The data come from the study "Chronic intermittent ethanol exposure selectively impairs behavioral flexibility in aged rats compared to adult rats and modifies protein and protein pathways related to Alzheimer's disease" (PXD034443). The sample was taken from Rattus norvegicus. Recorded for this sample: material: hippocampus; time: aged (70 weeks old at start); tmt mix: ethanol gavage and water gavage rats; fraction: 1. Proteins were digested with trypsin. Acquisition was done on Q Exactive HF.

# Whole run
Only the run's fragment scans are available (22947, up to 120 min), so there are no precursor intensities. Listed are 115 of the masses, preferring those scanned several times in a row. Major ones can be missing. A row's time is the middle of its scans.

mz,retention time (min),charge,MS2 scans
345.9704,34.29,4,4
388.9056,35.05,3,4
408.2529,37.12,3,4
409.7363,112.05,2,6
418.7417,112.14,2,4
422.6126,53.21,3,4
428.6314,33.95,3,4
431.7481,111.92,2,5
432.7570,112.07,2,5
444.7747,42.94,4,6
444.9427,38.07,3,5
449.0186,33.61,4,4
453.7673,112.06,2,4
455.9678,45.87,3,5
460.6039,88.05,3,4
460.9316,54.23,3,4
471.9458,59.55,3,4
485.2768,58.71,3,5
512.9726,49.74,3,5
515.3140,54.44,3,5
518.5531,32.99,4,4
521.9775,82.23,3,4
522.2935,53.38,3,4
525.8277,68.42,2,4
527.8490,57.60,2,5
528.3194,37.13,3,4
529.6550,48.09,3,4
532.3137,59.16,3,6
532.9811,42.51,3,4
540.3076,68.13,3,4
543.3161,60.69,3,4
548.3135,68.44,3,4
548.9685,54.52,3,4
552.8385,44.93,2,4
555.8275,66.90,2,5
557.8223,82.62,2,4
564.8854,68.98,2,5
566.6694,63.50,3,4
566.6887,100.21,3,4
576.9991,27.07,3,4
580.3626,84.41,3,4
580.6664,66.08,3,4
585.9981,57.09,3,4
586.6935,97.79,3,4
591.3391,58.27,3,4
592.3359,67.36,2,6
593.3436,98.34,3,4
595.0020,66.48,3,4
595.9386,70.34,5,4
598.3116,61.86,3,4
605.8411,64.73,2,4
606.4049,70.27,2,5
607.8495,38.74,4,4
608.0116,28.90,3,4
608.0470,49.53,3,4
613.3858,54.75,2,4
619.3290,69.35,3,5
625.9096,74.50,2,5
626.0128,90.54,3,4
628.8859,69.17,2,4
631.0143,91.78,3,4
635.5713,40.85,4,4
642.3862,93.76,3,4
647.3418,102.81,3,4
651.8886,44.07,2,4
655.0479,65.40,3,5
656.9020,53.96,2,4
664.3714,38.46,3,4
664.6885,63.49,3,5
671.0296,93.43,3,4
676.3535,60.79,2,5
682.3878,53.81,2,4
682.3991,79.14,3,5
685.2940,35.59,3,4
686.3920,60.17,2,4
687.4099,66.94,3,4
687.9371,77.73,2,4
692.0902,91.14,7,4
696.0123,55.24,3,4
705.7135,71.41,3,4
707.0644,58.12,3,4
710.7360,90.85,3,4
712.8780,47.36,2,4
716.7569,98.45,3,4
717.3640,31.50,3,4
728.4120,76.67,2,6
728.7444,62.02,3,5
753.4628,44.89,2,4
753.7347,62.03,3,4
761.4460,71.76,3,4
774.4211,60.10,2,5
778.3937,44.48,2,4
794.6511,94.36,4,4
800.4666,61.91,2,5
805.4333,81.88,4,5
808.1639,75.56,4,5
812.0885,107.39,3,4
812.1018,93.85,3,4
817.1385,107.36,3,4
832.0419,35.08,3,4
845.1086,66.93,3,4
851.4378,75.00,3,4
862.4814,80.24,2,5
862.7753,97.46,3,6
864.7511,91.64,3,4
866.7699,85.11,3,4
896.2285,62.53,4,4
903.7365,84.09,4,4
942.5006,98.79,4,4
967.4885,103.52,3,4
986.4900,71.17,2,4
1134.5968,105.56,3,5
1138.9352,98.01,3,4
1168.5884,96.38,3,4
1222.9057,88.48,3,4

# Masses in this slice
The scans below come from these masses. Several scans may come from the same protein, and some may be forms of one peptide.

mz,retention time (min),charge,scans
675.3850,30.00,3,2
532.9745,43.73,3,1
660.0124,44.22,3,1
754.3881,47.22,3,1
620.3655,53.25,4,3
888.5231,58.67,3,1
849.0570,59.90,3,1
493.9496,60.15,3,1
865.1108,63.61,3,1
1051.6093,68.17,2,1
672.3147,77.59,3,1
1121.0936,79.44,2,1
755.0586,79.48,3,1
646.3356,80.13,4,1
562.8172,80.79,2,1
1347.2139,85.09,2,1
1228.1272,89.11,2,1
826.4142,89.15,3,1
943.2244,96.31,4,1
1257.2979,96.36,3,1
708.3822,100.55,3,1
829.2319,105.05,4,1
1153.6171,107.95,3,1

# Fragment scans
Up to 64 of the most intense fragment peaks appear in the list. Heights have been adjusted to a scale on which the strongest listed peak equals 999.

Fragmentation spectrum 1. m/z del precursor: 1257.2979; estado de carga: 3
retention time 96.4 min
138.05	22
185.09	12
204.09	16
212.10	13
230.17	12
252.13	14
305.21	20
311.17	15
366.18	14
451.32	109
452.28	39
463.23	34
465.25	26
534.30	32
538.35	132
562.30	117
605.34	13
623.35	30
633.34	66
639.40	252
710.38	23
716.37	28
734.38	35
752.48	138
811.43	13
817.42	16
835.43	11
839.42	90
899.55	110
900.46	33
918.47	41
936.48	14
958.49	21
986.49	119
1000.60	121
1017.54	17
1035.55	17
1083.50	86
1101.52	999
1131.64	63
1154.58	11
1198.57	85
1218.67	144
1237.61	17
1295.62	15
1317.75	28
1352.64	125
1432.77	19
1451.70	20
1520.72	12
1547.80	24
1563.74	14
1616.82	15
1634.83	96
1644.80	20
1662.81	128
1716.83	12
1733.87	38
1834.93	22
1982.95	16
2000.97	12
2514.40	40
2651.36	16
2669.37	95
Leading candidate: (+304.21)-FGNSEFDPPGPNVATTTVSDDVSMTFITSK(+304.21) [99%]
Protein: Eukaryotic translation initiation factor 3 subunit G (Eif3g, Q5RK09)
Fragment matches: 451.32 y1; 538.35 y2; 639.40 y3; 752.48 y4; 899.55 y5; 1000.60 y6; 1131.64 y7; 1218.67 y8; 1317.75 y9; 1432.77 y10; 1547.80 y11; 1634.83 y12; 1834.93 y14; 2669.37 y23; 452.28 b1; 623.35 b3; 710.38 b4; 839.42 b5; 986.49 b6; 1101.52 b7; 1198.57 b8; 1295.62 b9; 1352.64 b10; 1563.74 b12; 1662.81 b13; 1616.82 y12-18; 2651.36 y23-18; 605.34 b3-18; 1083.50 b7-18; 1644.80 b13-18; 1716.83 b14-17; 811.43 a5; 958.49 a6; 212.10 internal PN; 252.13 internal PPG; 311.17 internal PNV; 366.18 internal PGPN; 463.23 internal PPGPN; 465.25 internal PGPNV; 562.30 internal PPGPNV; 305.21 cleaved tag

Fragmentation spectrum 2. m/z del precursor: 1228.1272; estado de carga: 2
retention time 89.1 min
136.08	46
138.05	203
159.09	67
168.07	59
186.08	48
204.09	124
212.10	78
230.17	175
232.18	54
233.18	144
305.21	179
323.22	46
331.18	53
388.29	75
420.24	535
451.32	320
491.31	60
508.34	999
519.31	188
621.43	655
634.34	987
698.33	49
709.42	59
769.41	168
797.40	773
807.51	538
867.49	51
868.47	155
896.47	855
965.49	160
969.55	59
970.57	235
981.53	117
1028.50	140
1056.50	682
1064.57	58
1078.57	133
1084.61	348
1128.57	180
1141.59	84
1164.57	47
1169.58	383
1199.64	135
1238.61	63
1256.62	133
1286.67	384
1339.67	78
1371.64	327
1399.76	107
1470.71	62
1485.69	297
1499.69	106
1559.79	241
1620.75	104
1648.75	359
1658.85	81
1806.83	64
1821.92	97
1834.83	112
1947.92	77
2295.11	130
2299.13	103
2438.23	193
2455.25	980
Leading candidate: (+304.21)-DVDYVC(+57.02)ISDNYWLGK(+304.21) [99%]
Protein: Cytosolic non-specific dipeptidase (Cndp2, Q6Q0N1)
Fragment matches: 451.32 y1; 508.34 y2; 621.43 y3; 807.51 y4; 970.57 y5; 1084.61 y6; 1199.64 y7; 1286.67 y8; 1399.76 y9; 1559.79 y10; 1658.85 y11; 1821.92 y12; 420.24 b1; 519.31 b2; 634.34 b3; 797.40 b4; 896.47 b5; 1056.50 b6; 1169.58 b7; 1256.62 b8; 1371.64 b9; 1485.69 b10; 1648.75 b11; 1834.83 b12; 1947.92 b13; 1238.61 b8-18; 491.31 a2; 769.41 a4; 868.47 a5; 1028.50 a6; 1141.59 a7; 1620.75 a11; 1806.83 a12; 2455.25 precursor; 136.08 imm. Y; 159.09 imm. W; 305.21 cleaved tag

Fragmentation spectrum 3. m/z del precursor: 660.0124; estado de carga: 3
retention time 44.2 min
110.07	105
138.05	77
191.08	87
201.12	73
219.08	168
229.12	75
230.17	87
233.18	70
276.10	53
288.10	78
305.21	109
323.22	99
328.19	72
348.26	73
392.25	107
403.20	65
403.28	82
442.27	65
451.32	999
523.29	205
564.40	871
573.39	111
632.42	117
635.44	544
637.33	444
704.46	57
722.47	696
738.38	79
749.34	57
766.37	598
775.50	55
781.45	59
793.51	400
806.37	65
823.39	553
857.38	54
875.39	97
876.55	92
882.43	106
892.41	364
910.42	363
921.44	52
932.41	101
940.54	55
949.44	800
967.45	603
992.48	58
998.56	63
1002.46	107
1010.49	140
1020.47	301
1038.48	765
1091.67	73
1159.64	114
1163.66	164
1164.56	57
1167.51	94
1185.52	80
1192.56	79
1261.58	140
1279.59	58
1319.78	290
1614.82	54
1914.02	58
Leading candidate: (+304.21)-SMNEGSGAM(+15.99)ASALK(+304.21) [99%]
Protein: Mannose-6-phosphate isomerase (Mpi, Q68FX1)
Fragment matches: 451.32 y1; 564.40 y2; 635.44 y3; 722.47 y4; 793.51 y5; 940.54 y6; 392.25 b1; 523.29 b2; 637.33 b3; 766.37 b4; 823.39 b5; 910.42 b6; 967.45 b7; 1038.48 b8; 1185.52 b9; 704.46 y4-18; 775.50 y5-18; 876.55 y6-64; 749.34 b4-17; 806.37 b5-17; 892.41 b6-18; 949.44 b7-18; 1020.47 b8-18; 1167.51 b9-18; 1192.56 b10-64; 1279.59 b11-64; 738.38 a4; 882.43 a6; 1010.49 a8; 191.08 internal AM(+15.99)-28; 219.08 internal AM(+15.99); 276.10 internal GAM(+15.99); 305.21 cleaved tag

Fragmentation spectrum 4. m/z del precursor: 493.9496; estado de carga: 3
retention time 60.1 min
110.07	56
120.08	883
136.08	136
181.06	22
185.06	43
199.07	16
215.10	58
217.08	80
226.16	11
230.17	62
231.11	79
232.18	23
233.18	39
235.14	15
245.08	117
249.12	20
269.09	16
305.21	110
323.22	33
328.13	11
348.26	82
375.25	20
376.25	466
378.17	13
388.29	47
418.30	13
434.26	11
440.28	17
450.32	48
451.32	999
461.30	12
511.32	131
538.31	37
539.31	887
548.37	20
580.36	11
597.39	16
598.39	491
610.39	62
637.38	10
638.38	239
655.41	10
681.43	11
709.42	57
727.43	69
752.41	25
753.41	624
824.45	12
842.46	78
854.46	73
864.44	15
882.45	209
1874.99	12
Leading candidate: (+304.21)-AYVDEFK(+304.21) [99%]
Protein: Aminopeptidase B (Rnpep, O09175)
Fragment matches: 451.32 y1; 226.16 y1^2; 598.39 y2; 727.43 y3; 842.46 y4; 376.25 b1; 539.31 b2; 638.38 b3; 753.41 b4; 882.45 b5; 709.42 y3-18; 824.45 y4-18; 864.44 b5-18; 348.26 a1; 511.32 a2; 610.39 a3; 854.46 a5; 215.10 internal VD; 217.08 internal DE-28; 245.08 internal DE; 378.17 internal YVD; 120.08 imm. F; 136.08 imm. Y; 305.21 cleaved tag

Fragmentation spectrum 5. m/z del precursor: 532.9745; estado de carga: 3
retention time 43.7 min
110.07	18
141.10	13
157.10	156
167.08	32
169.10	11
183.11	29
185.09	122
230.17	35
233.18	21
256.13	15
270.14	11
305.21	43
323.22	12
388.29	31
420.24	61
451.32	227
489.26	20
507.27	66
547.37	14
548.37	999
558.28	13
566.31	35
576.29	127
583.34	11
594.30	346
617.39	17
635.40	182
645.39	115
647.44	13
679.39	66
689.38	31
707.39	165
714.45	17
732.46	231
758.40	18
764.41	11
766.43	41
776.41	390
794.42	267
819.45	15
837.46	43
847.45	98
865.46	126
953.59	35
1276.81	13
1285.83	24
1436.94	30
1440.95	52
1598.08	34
Leading candidate: (+304.21)-DSSLSAPSPK(+304.21) [90%]
Protein: Anillin, actin binding protein (Anln, A0A8I6AE50)
Fragment matches: 451.32 y1; 548.37 y2; 635.40 y3; 732.46 y4; 420.24 b1; 507.27 b2; 594.30 b3; 707.39 b4; 794.42 b5; 865.46 b6; 617.39 y3-18; 714.45 y4-18; 489.26 b2-18; 576.29 b3-18; 689.38 b4-18; 776.41 b5-18; 847.45 b6-18; 566.31 a3; 679.39 a4; 766.43 a5; 837.46 a6; 141.10 internal AP-28; 157.10 internal PS-28; 167.08 internal PS-18; 169.10 internal AP; 185.09 internal PS; 256.13 internal SAP; 305.21 cleaved tag

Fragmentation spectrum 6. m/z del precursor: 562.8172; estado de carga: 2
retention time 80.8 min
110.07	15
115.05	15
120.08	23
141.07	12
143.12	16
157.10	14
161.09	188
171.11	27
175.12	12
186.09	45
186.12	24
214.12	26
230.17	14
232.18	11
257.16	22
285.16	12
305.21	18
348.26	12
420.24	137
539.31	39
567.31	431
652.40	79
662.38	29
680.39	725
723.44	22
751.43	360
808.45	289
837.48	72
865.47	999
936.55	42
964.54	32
Leading candidate: (+304.21)-DFLAGGVAA [99%]
Protein: ADP/ATP translocase 2 (Slc25a5, Q09073)
Fragment matches: 161.09 y2; 420.24 b1; 567.31 b2; 680.39 b3; 751.43 b4; 808.45 b5; 865.47 b6; 964.54 b7; 662.38 b3-18; 539.31 a2; 652.40 a3; 723.44 a4; 837.48 a6; 936.55 a7; 115.05 internal GG; 143.12 internal VA-28; 157.10 internal GV; 171.11 internal VA; 186.09 internal AGG; 214.12 internal GGV; 285.16 internal AGGV; 120.08 imm. F; 305.21 cleaved tag

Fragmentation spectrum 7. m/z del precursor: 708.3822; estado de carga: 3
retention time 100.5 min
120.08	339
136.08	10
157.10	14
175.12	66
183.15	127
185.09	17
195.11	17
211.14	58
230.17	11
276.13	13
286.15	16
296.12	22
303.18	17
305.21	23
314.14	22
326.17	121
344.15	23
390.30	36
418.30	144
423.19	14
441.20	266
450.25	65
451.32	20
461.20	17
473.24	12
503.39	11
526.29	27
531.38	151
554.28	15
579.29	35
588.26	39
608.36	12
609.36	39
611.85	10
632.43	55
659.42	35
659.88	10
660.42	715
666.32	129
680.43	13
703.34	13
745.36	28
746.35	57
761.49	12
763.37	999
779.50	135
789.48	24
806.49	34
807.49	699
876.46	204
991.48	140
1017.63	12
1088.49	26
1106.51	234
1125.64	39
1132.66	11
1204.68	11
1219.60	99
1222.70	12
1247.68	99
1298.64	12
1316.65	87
Leading candidate: (+304.21)-LLEFPLDDLPSEFQR [99%]
Protein: ADAM metallopeptidase domain 22 (Adam22, A0A8I5Y6E8)
Fragment matches: 175.12 y1; 303.18 y2; 450.25 y3; 579.29 y4; 666.32 y5; 763.37 y6; 876.46 y7; 991.48 y8; 1106.51 y9; 1219.60 y10; 1316.65 y11; 418.30 b1; 531.38 b2; 660.42 b3; 807.49 b4; 1017.63 b6; 1132.66 b7; 1247.68 b8; 286.15 y2-17; 745.36 y6-18; 746.35 y6-17; 1088.49 y9-18; 1298.64 y11-18; 789.48 b4-18; 390.30 a1; 503.39 a2; 632.43 a3; 779.50 a4; 157.10 internal PS-28; 183.15 internal PL-28; 185.09 internal PS; 211.14 internal PL; 276.13 internal FQ; 296.12 internal PSE-18; 314.14 internal PSE; 326.17 internal PLD; 344.15 internal LDD; 441.20 internal PLDD; 461.20 internal PSEF; 473.24 internal FPLD; 554.28 internal PLDDL; 120.08 imm. F; 305.21 cleaved tag

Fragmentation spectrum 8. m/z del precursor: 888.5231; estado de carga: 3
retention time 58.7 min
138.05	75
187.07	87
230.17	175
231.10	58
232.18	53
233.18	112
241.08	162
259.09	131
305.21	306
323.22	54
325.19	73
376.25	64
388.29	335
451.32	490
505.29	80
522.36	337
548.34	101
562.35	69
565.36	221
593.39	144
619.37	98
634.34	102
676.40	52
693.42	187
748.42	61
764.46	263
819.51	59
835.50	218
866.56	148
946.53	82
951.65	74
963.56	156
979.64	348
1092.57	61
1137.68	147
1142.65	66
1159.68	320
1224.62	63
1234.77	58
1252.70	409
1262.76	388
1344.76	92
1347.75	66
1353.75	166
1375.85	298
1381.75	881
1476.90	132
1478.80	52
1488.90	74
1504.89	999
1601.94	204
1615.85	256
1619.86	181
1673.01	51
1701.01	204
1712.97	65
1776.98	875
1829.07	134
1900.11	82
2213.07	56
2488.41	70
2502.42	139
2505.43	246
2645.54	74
Leading candidate: (+304.21)-EK(+304.21)LPGELEPVQAAQNK(+304.21) [99%]
Protein: Eukaryotic translation initiation factor 3 subunit G (Eif3g, Q5RK09)
Fragment matches: 451.32 y1; 565.36 y2; 693.42 y3; 764.46 y4; 835.50 y5; 963.56 y6; 1159.68 y8; 866.56 b2; 979.64 b3; 1262.76 b6; 1375.85 b7; 1504.89 b8; 1601.94 b9; 1701.01 b10; 1829.07 b11; 1900.11 b12; 548.34 y2-17; 676.40 y3-17; 946.53 y6-17; 1142.65 y8-17; 951.65 a3; 1234.77 a6; 1476.90 a8; 1673.01 a10; 187.07 internal GE; 325.19 internal PVQ; 305.21 cleaved tag

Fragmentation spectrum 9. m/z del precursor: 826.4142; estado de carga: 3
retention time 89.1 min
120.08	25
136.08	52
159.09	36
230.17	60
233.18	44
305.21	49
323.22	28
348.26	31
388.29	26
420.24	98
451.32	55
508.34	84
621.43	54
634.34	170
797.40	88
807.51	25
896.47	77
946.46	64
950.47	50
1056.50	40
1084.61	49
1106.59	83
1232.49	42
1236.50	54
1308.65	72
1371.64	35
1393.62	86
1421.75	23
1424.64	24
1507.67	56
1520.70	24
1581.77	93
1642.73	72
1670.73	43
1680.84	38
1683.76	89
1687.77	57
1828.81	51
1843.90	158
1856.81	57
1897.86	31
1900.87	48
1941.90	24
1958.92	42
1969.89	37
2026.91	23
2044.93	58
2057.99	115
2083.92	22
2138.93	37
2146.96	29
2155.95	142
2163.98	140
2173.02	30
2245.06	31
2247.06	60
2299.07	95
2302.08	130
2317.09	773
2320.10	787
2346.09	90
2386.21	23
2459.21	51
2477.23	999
Compared with scan 2, this peptide measures about 21.98 Da heavier. Recurring here: that scan's b4, b5, b6, y1, y2, y3, y4 and y6. Shifted by that mass: that scan's b9 to 1393.62, b10 to 1507.67, b11 to 1670.73, b12 to 1856.81, b13 to 1969.89.
Leading candidate: (+304.21)-DVDYVC(+57.02)ISDNYWLGK(+304.21) and a sodium ion in place of a proton (+21.982 Da), position not fixed by the fragments [90%]
Protein: Cytosolic non-specific dipeptidase (Cndp2, Q6Q0N1)
Fragment matches: 451.32 y1; 508.34 y2; 621.43 y3; 807.51 y4; 1084.61 y6; 1308.65 y8; 1581.77 y10; 1680.84 y11; 1843.90 y12; 1958.92 y13; 2057.99 y14; 420.24 b1; 634.34 b3; 797.40 b4; 896.47 b5; 1056.50 b6; 1393.62 b9; 1507.67 b10; 1670.73 b11; 1856.81 b12; 1969.89 b13; 2026.91 b14; 1941.90 y13-17; 1642.73 a11; 1828.81 a12; 2477.23 precursor; 136.08 imm. Y; 159.09 imm. W; 305.21 cleaved tag

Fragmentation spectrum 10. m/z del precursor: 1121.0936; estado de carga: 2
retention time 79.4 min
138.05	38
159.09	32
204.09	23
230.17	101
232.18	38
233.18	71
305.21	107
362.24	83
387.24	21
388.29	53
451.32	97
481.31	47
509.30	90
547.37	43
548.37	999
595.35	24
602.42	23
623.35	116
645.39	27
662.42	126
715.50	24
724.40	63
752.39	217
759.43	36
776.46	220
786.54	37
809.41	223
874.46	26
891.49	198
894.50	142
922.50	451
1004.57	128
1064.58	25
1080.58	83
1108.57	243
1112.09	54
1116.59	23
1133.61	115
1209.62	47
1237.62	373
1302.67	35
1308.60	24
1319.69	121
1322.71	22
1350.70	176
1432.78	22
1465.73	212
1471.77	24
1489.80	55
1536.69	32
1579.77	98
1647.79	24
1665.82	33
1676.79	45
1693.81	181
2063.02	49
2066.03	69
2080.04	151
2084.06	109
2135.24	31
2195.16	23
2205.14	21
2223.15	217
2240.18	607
Leading candidate: (+304.21)-GFNEGLWEIDNNPK(+304.21) [99%]
Protein: PC4 and SFRS1-interacting protein (Psip1, Q812D1)
Fragment matches: 451.32 y1; 548.37 y2; 662.42 y3; 776.46 y4; 891.49 y5; 1004.57 y6; 1133.61 y7; 1319.69 y8; 1432.78 y9; 1489.80 y10; 362.24 b1; 509.30 b2; 623.35 b3; 752.39 b4; 809.41 b5; 922.50 b6; 1108.57 b7; 1237.62 b8; 1350.70 b9; 1465.73 b10; 1579.77 b11; 1693.81 b12; 645.39 y3-17; 759.43 y4-17; 874.46 y5-17; 1116.59 y7-17; 1302.67 y8-17; 1676.79 b12-17; 481.31 a2; 595.35 a3; 724.40 a4; 894.50 a6; 1080.58 a7; 1209.62 a8; 1322.71 a9; 1665.82 a12; 1112.09 precursor-18^2; 159.09 imm. W; 305.21 cleaved tag

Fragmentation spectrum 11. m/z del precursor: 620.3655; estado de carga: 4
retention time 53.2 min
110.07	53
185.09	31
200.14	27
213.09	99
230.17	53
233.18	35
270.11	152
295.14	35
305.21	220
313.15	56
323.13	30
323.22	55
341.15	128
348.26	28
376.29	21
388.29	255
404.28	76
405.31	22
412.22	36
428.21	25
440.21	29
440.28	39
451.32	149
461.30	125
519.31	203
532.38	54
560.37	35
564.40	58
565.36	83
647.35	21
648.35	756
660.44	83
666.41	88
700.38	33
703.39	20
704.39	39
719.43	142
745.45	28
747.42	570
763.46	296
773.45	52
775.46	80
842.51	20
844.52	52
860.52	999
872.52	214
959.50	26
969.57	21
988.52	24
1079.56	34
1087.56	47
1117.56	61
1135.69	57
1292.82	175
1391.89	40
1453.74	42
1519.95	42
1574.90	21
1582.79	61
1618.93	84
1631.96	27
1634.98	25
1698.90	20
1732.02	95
Leading candidate: (+304.21)-VDEVPDGAVK(+304.21)PPTNK(+304.21) [99%]
Protein: PC4 and SFRS1-interacting protein (Psip1, Q812D1)
Fragment matches: 451.32 y1; 565.36 y2; 666.41 y3; 763.46 y4; 860.52 y5; 1292.82 y6; 1391.89 y7; 1519.95 y9; 1634.98 y10; 1732.02 y11; 404.28 b1; 519.31 b2; 648.35 b3; 747.42 b4; 959.50 b6; 1087.56 b8; 1618.93 b10; 745.45 y4-18; 842.51 y5-18; 376.29 a1; 719.43 a4; 185.09 internal PD-28; 213.09 internal PD; 270.11 internal PDG; 295.14 internal PTN-18; 313.15 internal PTN; 341.15 internal PDGA; 440.21 internal PDGAV; 532.38 internal VK(+304.21); 660.44 internal GAVK(+304.21); 872.52 internal PDGAVK(+304.21); 305.21 cleaved tag

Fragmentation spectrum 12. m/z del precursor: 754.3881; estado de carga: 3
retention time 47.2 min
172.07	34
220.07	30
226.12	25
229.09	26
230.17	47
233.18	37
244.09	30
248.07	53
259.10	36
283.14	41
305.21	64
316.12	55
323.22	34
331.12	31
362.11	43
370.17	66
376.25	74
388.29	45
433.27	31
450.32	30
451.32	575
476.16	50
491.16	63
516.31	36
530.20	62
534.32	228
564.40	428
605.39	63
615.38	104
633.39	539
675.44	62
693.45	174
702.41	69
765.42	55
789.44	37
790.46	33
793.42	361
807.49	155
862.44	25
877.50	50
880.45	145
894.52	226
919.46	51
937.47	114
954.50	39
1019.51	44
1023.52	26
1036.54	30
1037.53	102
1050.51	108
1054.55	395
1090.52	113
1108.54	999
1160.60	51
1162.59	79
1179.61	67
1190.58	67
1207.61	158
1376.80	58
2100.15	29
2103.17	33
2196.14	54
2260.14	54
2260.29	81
Leading candidate: (+304.21)-AGTVC(+57.02)SGNGVC(+57.02)SNELK(+304.21) [99%]
Protein: ADAM metallopeptidase domain 22 (Adam22, A0A8I5Y6E8)
Fragment matches: 451.32 y1; 564.40 y2; 693.45 y3; 807.49 y4; 894.52 y5; 1054.55 y6; 376.25 b1; 433.27 b2; 534.32 b3; 633.39 b4; 793.42 b5; 880.45 b6; 937.47 b7; 1108.54 b9; 1207.61 b10; 675.44 y3-18; 790.46 y4-17; 877.50 y5-17; 1036.54 y6-18; 1037.53 y6-17; 516.31 b3-18; 615.38 b4-18; 862.44 b6-18; 919.46 b7-18; 1090.52 b9-18; 1190.58 b10-17; 605.39 a4; 765.42 a5; 1179.61 a10; 172.07 internal GN; 220.07 internal C(+57.02)S-28; 229.09 internal GNG; 244.09 internal NE; 248.07 internal C(+57.02)S; 259.10 internal SGN; 316.12 internal SGNG; 331.12 internal SNE; 362.11 internal C(+57.02)SN; 491.16 internal C(+57.02)SNE; 305.21 cleaved tag

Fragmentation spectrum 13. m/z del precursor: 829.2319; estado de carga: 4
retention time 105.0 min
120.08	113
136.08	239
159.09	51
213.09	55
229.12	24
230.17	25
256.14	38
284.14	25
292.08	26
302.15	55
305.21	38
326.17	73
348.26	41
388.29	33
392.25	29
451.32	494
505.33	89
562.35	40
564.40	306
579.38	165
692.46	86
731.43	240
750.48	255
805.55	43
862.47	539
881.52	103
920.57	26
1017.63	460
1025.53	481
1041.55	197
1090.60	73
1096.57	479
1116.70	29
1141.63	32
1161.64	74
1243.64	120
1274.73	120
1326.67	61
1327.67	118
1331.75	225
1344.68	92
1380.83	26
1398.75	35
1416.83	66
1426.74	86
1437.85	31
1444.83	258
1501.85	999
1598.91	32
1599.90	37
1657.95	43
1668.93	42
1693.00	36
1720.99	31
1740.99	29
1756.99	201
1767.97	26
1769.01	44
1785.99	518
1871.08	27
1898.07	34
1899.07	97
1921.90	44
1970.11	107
Leading candidate: (+304.21)-FGLAHLM(+15.99)ALGLGPWLAVEVPDLIQK(+304.21) via the M+1 peak [90%]; else (+304.21)-FGLAH(+15.99)LMALGLGPWLAVEVPDLIQK(+304.21) via the M+1 peak [10%]
Protein: Ubiquitin-fold modifier-conjugating enzyme 1 (Ufc1, Q6BBI8)
Fragment matches (top candidate): 451.32 y1; 579.38 y2; 692.46 y3; 805.55 y4; 920.57 y5; 1017.63 y6; 1116.70 y7; 1090.60 b7; 1161.64 b8; 1274.73 b9; 1331.75 b10; 1444.83 b11; 1501.85 b12; 1598.91 b13; 1898.07 b15; 562.35 y2-17; 1380.83 b11-64; 1437.85 b12-64; 1720.99 b14-64; 1416.83 a11; 326.17 internal EVP; 120.08 imm. F; 159.09 imm. W; 305.21 cleaved tag; 1599.90 b13 M+1; 1899.07 b15 M+1

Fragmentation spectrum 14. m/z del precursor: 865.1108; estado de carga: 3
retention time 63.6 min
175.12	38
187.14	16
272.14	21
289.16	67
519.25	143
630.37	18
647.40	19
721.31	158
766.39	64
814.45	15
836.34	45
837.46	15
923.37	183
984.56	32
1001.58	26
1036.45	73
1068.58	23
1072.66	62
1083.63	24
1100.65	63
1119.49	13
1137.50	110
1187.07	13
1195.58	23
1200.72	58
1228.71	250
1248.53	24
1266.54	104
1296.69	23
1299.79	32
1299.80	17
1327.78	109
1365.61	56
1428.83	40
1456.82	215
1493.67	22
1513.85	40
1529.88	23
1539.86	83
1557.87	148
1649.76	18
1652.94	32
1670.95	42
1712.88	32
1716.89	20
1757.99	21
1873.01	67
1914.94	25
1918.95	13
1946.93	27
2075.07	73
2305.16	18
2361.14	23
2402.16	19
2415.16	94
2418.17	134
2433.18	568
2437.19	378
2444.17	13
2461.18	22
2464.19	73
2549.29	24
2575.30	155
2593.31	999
Leading candidate: (+304.21)-WRPSIGVQVETISDSDTENR [99%]
Protein: Disks large-associated protein 3 (Dlgap3, P97838)
Fragment matches: 175.12 y1; 289.16 y2; 519.25 y4; 721.31 y6; 836.34 y7; 923.37 y8; 1036.45 y9; 1137.50 y10; 1266.54 y11; 1365.61 y12; 1493.67 y13; 1649.76 y15; 1946.93 y18; 647.40 b2; 1001.58 b6; 1100.65 b7; 1228.71 b8; 1327.78 b9; 1456.82 b10; 1557.87 b11; 1670.95 b12; 1757.99 b13; 1873.01 b14; 2075.07 b16; 2305.16 b18; 272.14 y2-17; 1119.49 y10-18; 1248.53 y11-18; 630.37 b2-17; 814.45 b4-17; 984.56 b6-17; 1083.63 b7-17; 1539.86 b11-18; 1652.94 b12-18; 1072.66 a7; 1200.72 a8; 1299.79 a9; 1428.83 a10; 1529.88 a11; 2593.31 precursor

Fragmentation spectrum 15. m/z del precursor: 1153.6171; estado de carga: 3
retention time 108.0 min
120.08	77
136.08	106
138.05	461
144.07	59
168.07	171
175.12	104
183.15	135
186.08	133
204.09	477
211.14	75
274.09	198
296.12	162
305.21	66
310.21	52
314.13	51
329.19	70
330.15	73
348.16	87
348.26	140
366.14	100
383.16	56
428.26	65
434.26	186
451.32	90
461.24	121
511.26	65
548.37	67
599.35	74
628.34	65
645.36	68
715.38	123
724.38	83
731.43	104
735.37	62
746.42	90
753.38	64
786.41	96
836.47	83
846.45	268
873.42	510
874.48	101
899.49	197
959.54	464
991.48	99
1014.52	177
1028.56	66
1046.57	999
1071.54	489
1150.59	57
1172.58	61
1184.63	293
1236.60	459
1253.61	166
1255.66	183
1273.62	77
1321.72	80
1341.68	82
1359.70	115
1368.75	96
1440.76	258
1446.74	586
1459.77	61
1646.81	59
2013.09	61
Leading candidate: (+304.21)-FFFQM(+15.99)SQPIPSYLIALAIGDLASAEVGPR [99%]
Protein: Aminopeptidase B (Rnpep, O09175)
Fragment matches: 175.12 y1; 329.19 y3; 428.26 y4; 628.34 y6; 715.38 y7; 786.41 y8; 899.49 y9; 1014.52 y10; 1071.54 y11; 1184.63 y12; 1255.66 y13; 1368.75 y14; 2013.09 y20; 599.35 b2; 746.42 b3; 874.48 b4; 1236.60 b7; 1446.74 b9; 330.15 internal PSY-18; 348.16 internal PSY; 461.24 internal IPSY; 645.36 internal PSYLIA; 120.08 imm. F; 136.08 imm. Y; 305.21 cleaved tag

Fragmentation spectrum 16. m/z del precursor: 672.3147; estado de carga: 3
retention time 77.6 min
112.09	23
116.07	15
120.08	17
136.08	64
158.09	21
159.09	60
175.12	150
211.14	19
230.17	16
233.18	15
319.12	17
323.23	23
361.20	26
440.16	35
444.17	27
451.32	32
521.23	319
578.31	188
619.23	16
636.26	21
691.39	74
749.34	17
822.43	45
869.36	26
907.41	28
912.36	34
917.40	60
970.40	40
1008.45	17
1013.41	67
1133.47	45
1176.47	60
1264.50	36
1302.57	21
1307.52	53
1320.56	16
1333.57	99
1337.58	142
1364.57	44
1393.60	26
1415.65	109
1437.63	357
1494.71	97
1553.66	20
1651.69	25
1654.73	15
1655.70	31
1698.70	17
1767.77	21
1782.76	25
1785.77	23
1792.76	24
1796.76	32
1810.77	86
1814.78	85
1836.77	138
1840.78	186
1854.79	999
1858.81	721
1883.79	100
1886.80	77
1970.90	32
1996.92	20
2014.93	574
Leading candidate: not identified

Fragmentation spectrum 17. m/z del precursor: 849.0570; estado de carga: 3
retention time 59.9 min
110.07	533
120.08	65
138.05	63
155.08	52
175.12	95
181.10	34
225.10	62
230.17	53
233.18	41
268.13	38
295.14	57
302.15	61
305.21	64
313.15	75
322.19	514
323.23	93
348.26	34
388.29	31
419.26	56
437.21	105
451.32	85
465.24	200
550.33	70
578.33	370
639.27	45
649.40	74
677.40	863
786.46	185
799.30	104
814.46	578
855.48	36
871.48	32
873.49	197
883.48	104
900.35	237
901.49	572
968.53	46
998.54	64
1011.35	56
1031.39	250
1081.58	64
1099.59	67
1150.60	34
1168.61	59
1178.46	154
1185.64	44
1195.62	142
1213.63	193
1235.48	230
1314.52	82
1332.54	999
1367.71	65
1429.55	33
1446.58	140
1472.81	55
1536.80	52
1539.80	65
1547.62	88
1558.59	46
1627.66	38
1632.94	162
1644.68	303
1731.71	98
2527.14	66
Leading candidate: (+304.21)-C(+57.02)IVHSPTNPGFMTC(+57.02)SDDFR [99%]
Protein: Cleavage stimulation factor subunit 1 (Cstf1, Q5BJQ6)
Fragment matches: 175.12 y1; 322.19 y2; 437.21 y3; 639.27 y5; 799.30 y6; 900.35 y7; 1031.39 y8; 1178.46 y9; 1235.48 y10; 1332.54 y11; 1446.58 y12; 1547.62 y13; 1644.68 y14; 1731.71 y15; 465.24 b1; 578.33 b2; 677.40 b3; 814.46 b4; 901.49 b5; 998.54 b6; 1099.59 b7; 1213.63 b8; 1367.71 b10; 1314.52 y11-18; 1429.55 y12-17; 1627.66 y14-17; 883.48 b5-18; 1081.58 b7-18; 1195.62 b8-18; 550.33 a2; 649.40 a3; 786.46 a4; 873.49 a5; 1185.64 a8; 155.08 internal PG; 225.10 internal HS; 295.14 internal PTN-18; 302.15 internal PGF; 313.15 internal PTN; 110.07 imm. H; 120.08 imm. F; 305.21 cleaved tag

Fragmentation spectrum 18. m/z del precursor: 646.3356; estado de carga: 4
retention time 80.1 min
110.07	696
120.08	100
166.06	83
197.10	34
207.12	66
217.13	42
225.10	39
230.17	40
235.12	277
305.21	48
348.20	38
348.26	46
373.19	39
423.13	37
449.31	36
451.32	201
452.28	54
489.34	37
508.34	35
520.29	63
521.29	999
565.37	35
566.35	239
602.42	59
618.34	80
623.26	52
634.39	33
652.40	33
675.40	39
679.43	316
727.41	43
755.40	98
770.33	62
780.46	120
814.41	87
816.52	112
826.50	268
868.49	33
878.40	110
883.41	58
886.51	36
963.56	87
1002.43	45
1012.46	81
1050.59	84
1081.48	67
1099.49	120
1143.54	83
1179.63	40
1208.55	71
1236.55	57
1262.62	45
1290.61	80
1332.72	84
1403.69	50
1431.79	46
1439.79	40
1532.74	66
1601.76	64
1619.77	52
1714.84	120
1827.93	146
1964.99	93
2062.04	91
Leading candidate: (+304.21)-TDPHLC(+57.02)DFLESHFLDK(+304.21) [99%]
Protein: Rho family-interacting cell polarization regulator 2 (Ripor2, Q7TP54) (or a close relative)
Fragment matches: 451.32 y1; 566.35 y2; 679.43 y3; 826.50 y4; 963.56 y5; 1050.59 y6; 1179.63 y7; 1439.79 y9; 1714.84 y11; 1827.93 y12; 1964.99 y13; 2062.04 y14; 521.29 b2; 618.34 b3; 755.40 b4; 868.49 b5; 1143.54 b7; 1290.61 b8; 1403.69 b9; 1532.74 b10; 1619.77 b11; 1601.76 b11-18; 727.41 a4; 1262.62 a8; 197.10 internal SH-28; 207.12 internal PH-28; 225.10 internal SH; 235.12 internal PH; 348.20 internal PHL; 423.13 internal C(+57.02)DF; 623.26 internal PHLC(+57.02)D; 770.33 internal PHLC(+57.02)DF; 110.07 imm. H; 120.08 imm. F; 305.21 cleaved tag

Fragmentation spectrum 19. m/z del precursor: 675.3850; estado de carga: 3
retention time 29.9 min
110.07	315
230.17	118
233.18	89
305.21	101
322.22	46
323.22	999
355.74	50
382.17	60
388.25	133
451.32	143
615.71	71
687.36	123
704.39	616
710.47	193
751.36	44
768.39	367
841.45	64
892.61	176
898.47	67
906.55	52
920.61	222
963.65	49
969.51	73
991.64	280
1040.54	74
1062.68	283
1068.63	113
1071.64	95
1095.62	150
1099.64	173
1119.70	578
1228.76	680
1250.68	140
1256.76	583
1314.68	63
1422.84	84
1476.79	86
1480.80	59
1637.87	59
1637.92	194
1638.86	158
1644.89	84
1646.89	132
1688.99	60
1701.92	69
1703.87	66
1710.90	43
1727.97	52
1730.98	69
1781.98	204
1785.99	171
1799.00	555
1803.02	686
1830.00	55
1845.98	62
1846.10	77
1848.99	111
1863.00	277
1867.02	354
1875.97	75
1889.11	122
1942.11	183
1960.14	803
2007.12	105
Leading candidate: unidentified

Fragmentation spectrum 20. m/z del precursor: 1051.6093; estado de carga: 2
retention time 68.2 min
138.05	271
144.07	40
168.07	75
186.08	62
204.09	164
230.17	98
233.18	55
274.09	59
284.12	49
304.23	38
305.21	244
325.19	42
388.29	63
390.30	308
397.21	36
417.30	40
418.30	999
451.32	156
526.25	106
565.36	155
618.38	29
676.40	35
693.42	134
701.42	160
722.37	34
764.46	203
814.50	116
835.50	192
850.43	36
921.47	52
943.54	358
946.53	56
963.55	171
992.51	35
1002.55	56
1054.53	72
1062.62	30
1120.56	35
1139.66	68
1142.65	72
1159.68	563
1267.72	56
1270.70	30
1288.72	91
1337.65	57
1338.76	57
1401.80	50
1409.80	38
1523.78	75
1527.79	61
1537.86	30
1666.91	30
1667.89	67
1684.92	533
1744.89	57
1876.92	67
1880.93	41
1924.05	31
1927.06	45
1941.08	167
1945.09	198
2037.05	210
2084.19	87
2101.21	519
Relative to scan 8, the neutral mass is about 561.34 Da lighter. The peaks in common include scan 8's y1, y2, y3, y4, y5, y6 and y8. Moved by the same mass: scan 8's b3 to 418.30 (b1 here), b6 to 701.42 (b4 here), b7 to 814.50 (b5 here), b8 to 943.54 (b6 here), b10 to 1139.66 (b8 here).
Leading candidate: (+304.21)-LPGELEPVQAAQNK(+304.21) [99%]
Protein: Eukaryotic translation initiation factor 3 subunit G (Eif3g, Q5RK09)
Fragment matches: 451.32 y1; 565.36 y2; 693.42 y3; 764.46 y4; 835.50 y5; 963.55 y6; 1062.62 y7; 1159.68 y8; 1288.72 y9; 1401.80 y10; 1684.92 y13; 418.30 b1; 701.42 b4; 814.50 b5; 943.54 b6; 1139.66 b8; 1267.72 b9; 1338.76 b10; 1409.80 b11; 1537.86 b12; 676.40 y3-17; 946.53 y6-17; 1142.65 y8-17; 1270.70 y9-18; 1666.91 y13-18; 1667.89 y13-17; 390.30 a1; 284.12 internal PGE; 325.19 internal PVQ; 397.21 internal PGEL; 526.25 internal PGELE; 305.21 cleaved tag

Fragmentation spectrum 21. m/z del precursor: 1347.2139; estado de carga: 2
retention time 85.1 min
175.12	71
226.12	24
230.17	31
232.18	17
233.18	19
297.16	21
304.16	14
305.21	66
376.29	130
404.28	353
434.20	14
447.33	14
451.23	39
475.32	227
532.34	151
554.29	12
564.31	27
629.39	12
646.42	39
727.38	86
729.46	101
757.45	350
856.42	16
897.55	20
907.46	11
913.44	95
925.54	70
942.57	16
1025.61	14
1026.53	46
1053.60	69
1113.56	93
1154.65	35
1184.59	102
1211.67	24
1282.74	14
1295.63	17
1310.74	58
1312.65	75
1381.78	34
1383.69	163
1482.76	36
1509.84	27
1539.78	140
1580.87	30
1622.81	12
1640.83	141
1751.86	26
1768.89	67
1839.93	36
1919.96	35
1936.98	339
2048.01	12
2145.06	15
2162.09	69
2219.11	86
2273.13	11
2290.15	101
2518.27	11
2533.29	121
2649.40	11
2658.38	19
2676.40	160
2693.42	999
Leading candidate: (+304.21)-VAGPQPAQTGVAQASLGEYLFER [99%]
Protein: Rho family-interacting cell polarization regulator 2 (Ripor2, Q7TP54) (or a close relative)
Fragment matches: 175.12 y1; 304.16 y2; 451.23 y3; 564.31 y4; 727.38 y5; 856.42 y6; 913.44 y7; 1026.53 y8; 1113.56 y9; 1184.59 y10; 1312.65 y11; 1383.69 y12; 1482.76 y13; 1539.78 y14; 1640.83 y15; 1768.89 y16; 1839.93 y17; 1936.98 y18; 2162.09 y20; 2219.11 y21; 2290.15 y22; 404.28 b1; 475.32 b2; 532.34 b3; 629.39 b4; 757.45 b5; 925.54 b7; 1053.60 b8; 1154.65 b9; 1211.67 b10; 1310.74 b11; 1381.78 b12; 1509.84 b13; 1580.87 b14; 434.20 y3-17; 1295.63 y11-17; 1622.81 y15-18; 1751.86 y16-17; 1919.96 y18-17; 2048.01 y19-17; 2145.06 y20-17; 2273.13 y22-17; 376.29 a1; 447.33 a2; 729.46 a5; 897.55 a7; 1025.61 a8; 1282.74 a11; 2693.42 precursor; 226.12 internal PQ; 297.16 internal QPA; 554.29 internal PAQTGV; 305.21 cleaved tag

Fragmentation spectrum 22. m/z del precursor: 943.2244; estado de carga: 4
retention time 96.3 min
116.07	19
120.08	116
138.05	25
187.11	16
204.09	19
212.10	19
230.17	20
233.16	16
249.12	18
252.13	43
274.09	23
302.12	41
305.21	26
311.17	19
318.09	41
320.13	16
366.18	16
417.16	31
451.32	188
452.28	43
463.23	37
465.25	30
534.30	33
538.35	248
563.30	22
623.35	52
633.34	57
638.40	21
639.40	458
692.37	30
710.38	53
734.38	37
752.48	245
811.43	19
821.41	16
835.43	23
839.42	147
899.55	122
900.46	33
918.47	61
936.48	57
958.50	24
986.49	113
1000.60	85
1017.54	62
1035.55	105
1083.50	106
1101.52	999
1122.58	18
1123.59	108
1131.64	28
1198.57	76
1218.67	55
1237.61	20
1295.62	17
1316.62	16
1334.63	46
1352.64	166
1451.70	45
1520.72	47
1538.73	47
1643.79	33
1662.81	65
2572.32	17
Same neutral mass as scan 1, at another charge and at about the same time. The peaks in common include that scan's y1, y2, y3, y4, y5, y6, y7 and y8.
Leading candidate: (+304.21)-FGNSEFDPPGPNVATTTVSDDVSMTFITSK(+304.21) [99%]
Protein: Eukaryotic translation initiation factor 3 subunit G (Eif3g, Q5RK09)
Fragment matches: 451.32 y1; 538.35 y2; 639.40 y3; 752.48 y4; 899.55 y5; 1000.60 y6; 1131.64 y7; 1218.67 y8; 2572.32 y22; 452.28 b1; 623.35 b3; 710.38 b4; 839.42 b5; 986.49 b6; 1101.52 b7; 1198.57 b8; 1295.62 b9; 1352.64 b10; 1662.81 b13; 692.37 b4-18; 821.41 b5-18; 1083.50 b7-18; 1334.63 b10-18; 811.43 a5; 958.50 a6; 187.11 internal VS; 212.10 internal PN; 249.12 internal TF; 252.13 internal PPG; 302.12 internal SMT-18; 311.17 internal PNV; 318.09 internal SDD; 320.13 internal SMT; 366.18 internal PGPN; 417.16 internal VSDD; 463.23 internal PPGPN; 465.25 internal PGPNV; 120.08 imm. F; 305.21 cleaved tag

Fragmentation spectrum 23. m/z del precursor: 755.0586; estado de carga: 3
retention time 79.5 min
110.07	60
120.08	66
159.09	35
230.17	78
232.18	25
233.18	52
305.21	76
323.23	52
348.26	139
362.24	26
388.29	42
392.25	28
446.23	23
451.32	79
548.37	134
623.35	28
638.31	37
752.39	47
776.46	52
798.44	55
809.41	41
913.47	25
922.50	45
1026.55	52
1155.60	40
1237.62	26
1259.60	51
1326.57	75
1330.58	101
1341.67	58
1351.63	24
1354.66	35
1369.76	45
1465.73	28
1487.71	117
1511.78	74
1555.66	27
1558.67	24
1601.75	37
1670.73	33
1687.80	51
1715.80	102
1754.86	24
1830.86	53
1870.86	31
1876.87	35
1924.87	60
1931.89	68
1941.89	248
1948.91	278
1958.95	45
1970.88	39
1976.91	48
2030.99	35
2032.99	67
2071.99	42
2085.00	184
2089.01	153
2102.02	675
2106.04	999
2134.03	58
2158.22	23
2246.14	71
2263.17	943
Leading candidate: unknown

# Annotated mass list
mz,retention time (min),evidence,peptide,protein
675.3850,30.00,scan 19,unassigned,-
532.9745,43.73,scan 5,(+304.21)-DSSLSAPSPK(+304.21),Anln
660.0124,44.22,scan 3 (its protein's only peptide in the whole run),(+304.21)-SMNEGSGAM(+15.99)ASALK(+304.21),Mpi (rests on one peptide)
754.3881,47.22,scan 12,(+304.21)-AGTVC(+57.02)SGNGVC(+57.02)SNELK(+304.21),Adam22
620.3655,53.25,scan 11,(+304.21)-VDEVPDGAVK(+304.21)PPTNK(+304.21),Psip1
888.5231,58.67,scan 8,(+304.21)-EK(+304.21)LPGELEPVQAAQNK(+304.21),Eif3g
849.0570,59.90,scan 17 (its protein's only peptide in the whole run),(+304.21)-C(+57.02)IVHSPTNPGFMTC(+57.02)SDDFR,Cstf1 (rests on one peptide)
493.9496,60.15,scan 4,(+304.21)-AYVDEFK(+304.21),Rnpep
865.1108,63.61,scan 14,(+304.21)-WRPSIGVQVETISDSDTENR,Dlgap3
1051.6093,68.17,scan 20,(+304.21)-LPGELEPVQAAQNK(+304.21),Eif3g
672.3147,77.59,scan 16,unassigned,-
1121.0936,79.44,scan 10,(+304.21)-GFNEGLWEIDNNPK(+304.21),Psip1
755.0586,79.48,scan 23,unassigned,-
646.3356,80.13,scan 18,(+304.21)-TDPHLC(+57.02)DFLESHFLDK(+304.21),Ripor2 (or a close relative)
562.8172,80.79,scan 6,(+304.21)-DFLAGGVAA,Slc25a5
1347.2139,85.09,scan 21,(+304.21)-VAGPQPAQTGVAQASLGEYLFER,Ripor2 (or a close relative)
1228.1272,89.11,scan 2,(+304.21)-DVDYVC(+57.02)ISDNYWLGK(+304.21),Cndp2
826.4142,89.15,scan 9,(+304.21)-DVDYVC(+57.02)ISDNYWLGK(+304.21) + a sodium ion in place of a proton (+21.982 Da) (site open),Cndp2
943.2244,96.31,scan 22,(+304.21)-FGNSEFDPPGPNVATTTVSDDVSMTFITSK(+304.21),Eif3g
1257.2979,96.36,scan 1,(+304.21)-FGNSEFDPPGPNVATTTVSDDVSMTFITSK(+304.21),Eif3g
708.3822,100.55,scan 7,(+304.21)-LLEFPLDDLPSEFQR,Adam22
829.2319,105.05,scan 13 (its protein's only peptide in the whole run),(+304.21)-FGLAHLM(+15.99)ALGLGPWLAVEVPDLIQK(+304.21) via the M+1 peak (site uncertain),Ufc1 (rests on one peptide)
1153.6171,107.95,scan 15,(+304.21)-FFFQM(+15.99)SQPIPSYLIALAIGDLASAEVGPR,Rnpep

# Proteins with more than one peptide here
- Scans 1, 8, 20 and 22: 3 peptides of Eukaryotic translation initiation factor 3 subunit G (Eif3g, Q5RK09). These scans cover residues 105-134 and 194-209 of its 320 residues.
- Scans 4 and 15: 2 peptides of Aminopeptidase B (Rnpep, O09175). These scans cover residues 218-246 and 440-446 of its 650 residues.
- Scans 7 and 12: 2 peptides of ADAM metallopeptidase domain 22 (Adam22, A0A8I5Y6E8). These scans cover residues 189-203 and 681-696 of its 967 residues.
- Scans 10 and 11: 2 peptides of PC4 and SFRS1-interacting protein (Psip1, Q812D1). These scans cover residues 25-39 and 76-89 of its 528 residues.
- Scans 18 and 21: 2 peptides of Rho family-interacting cell polarization regulator 2 (Ripor2, Q7TP54). These scans cover residues 1249-1264 and 1282-1304 of its 1310 residues. Each could also come from a close relative.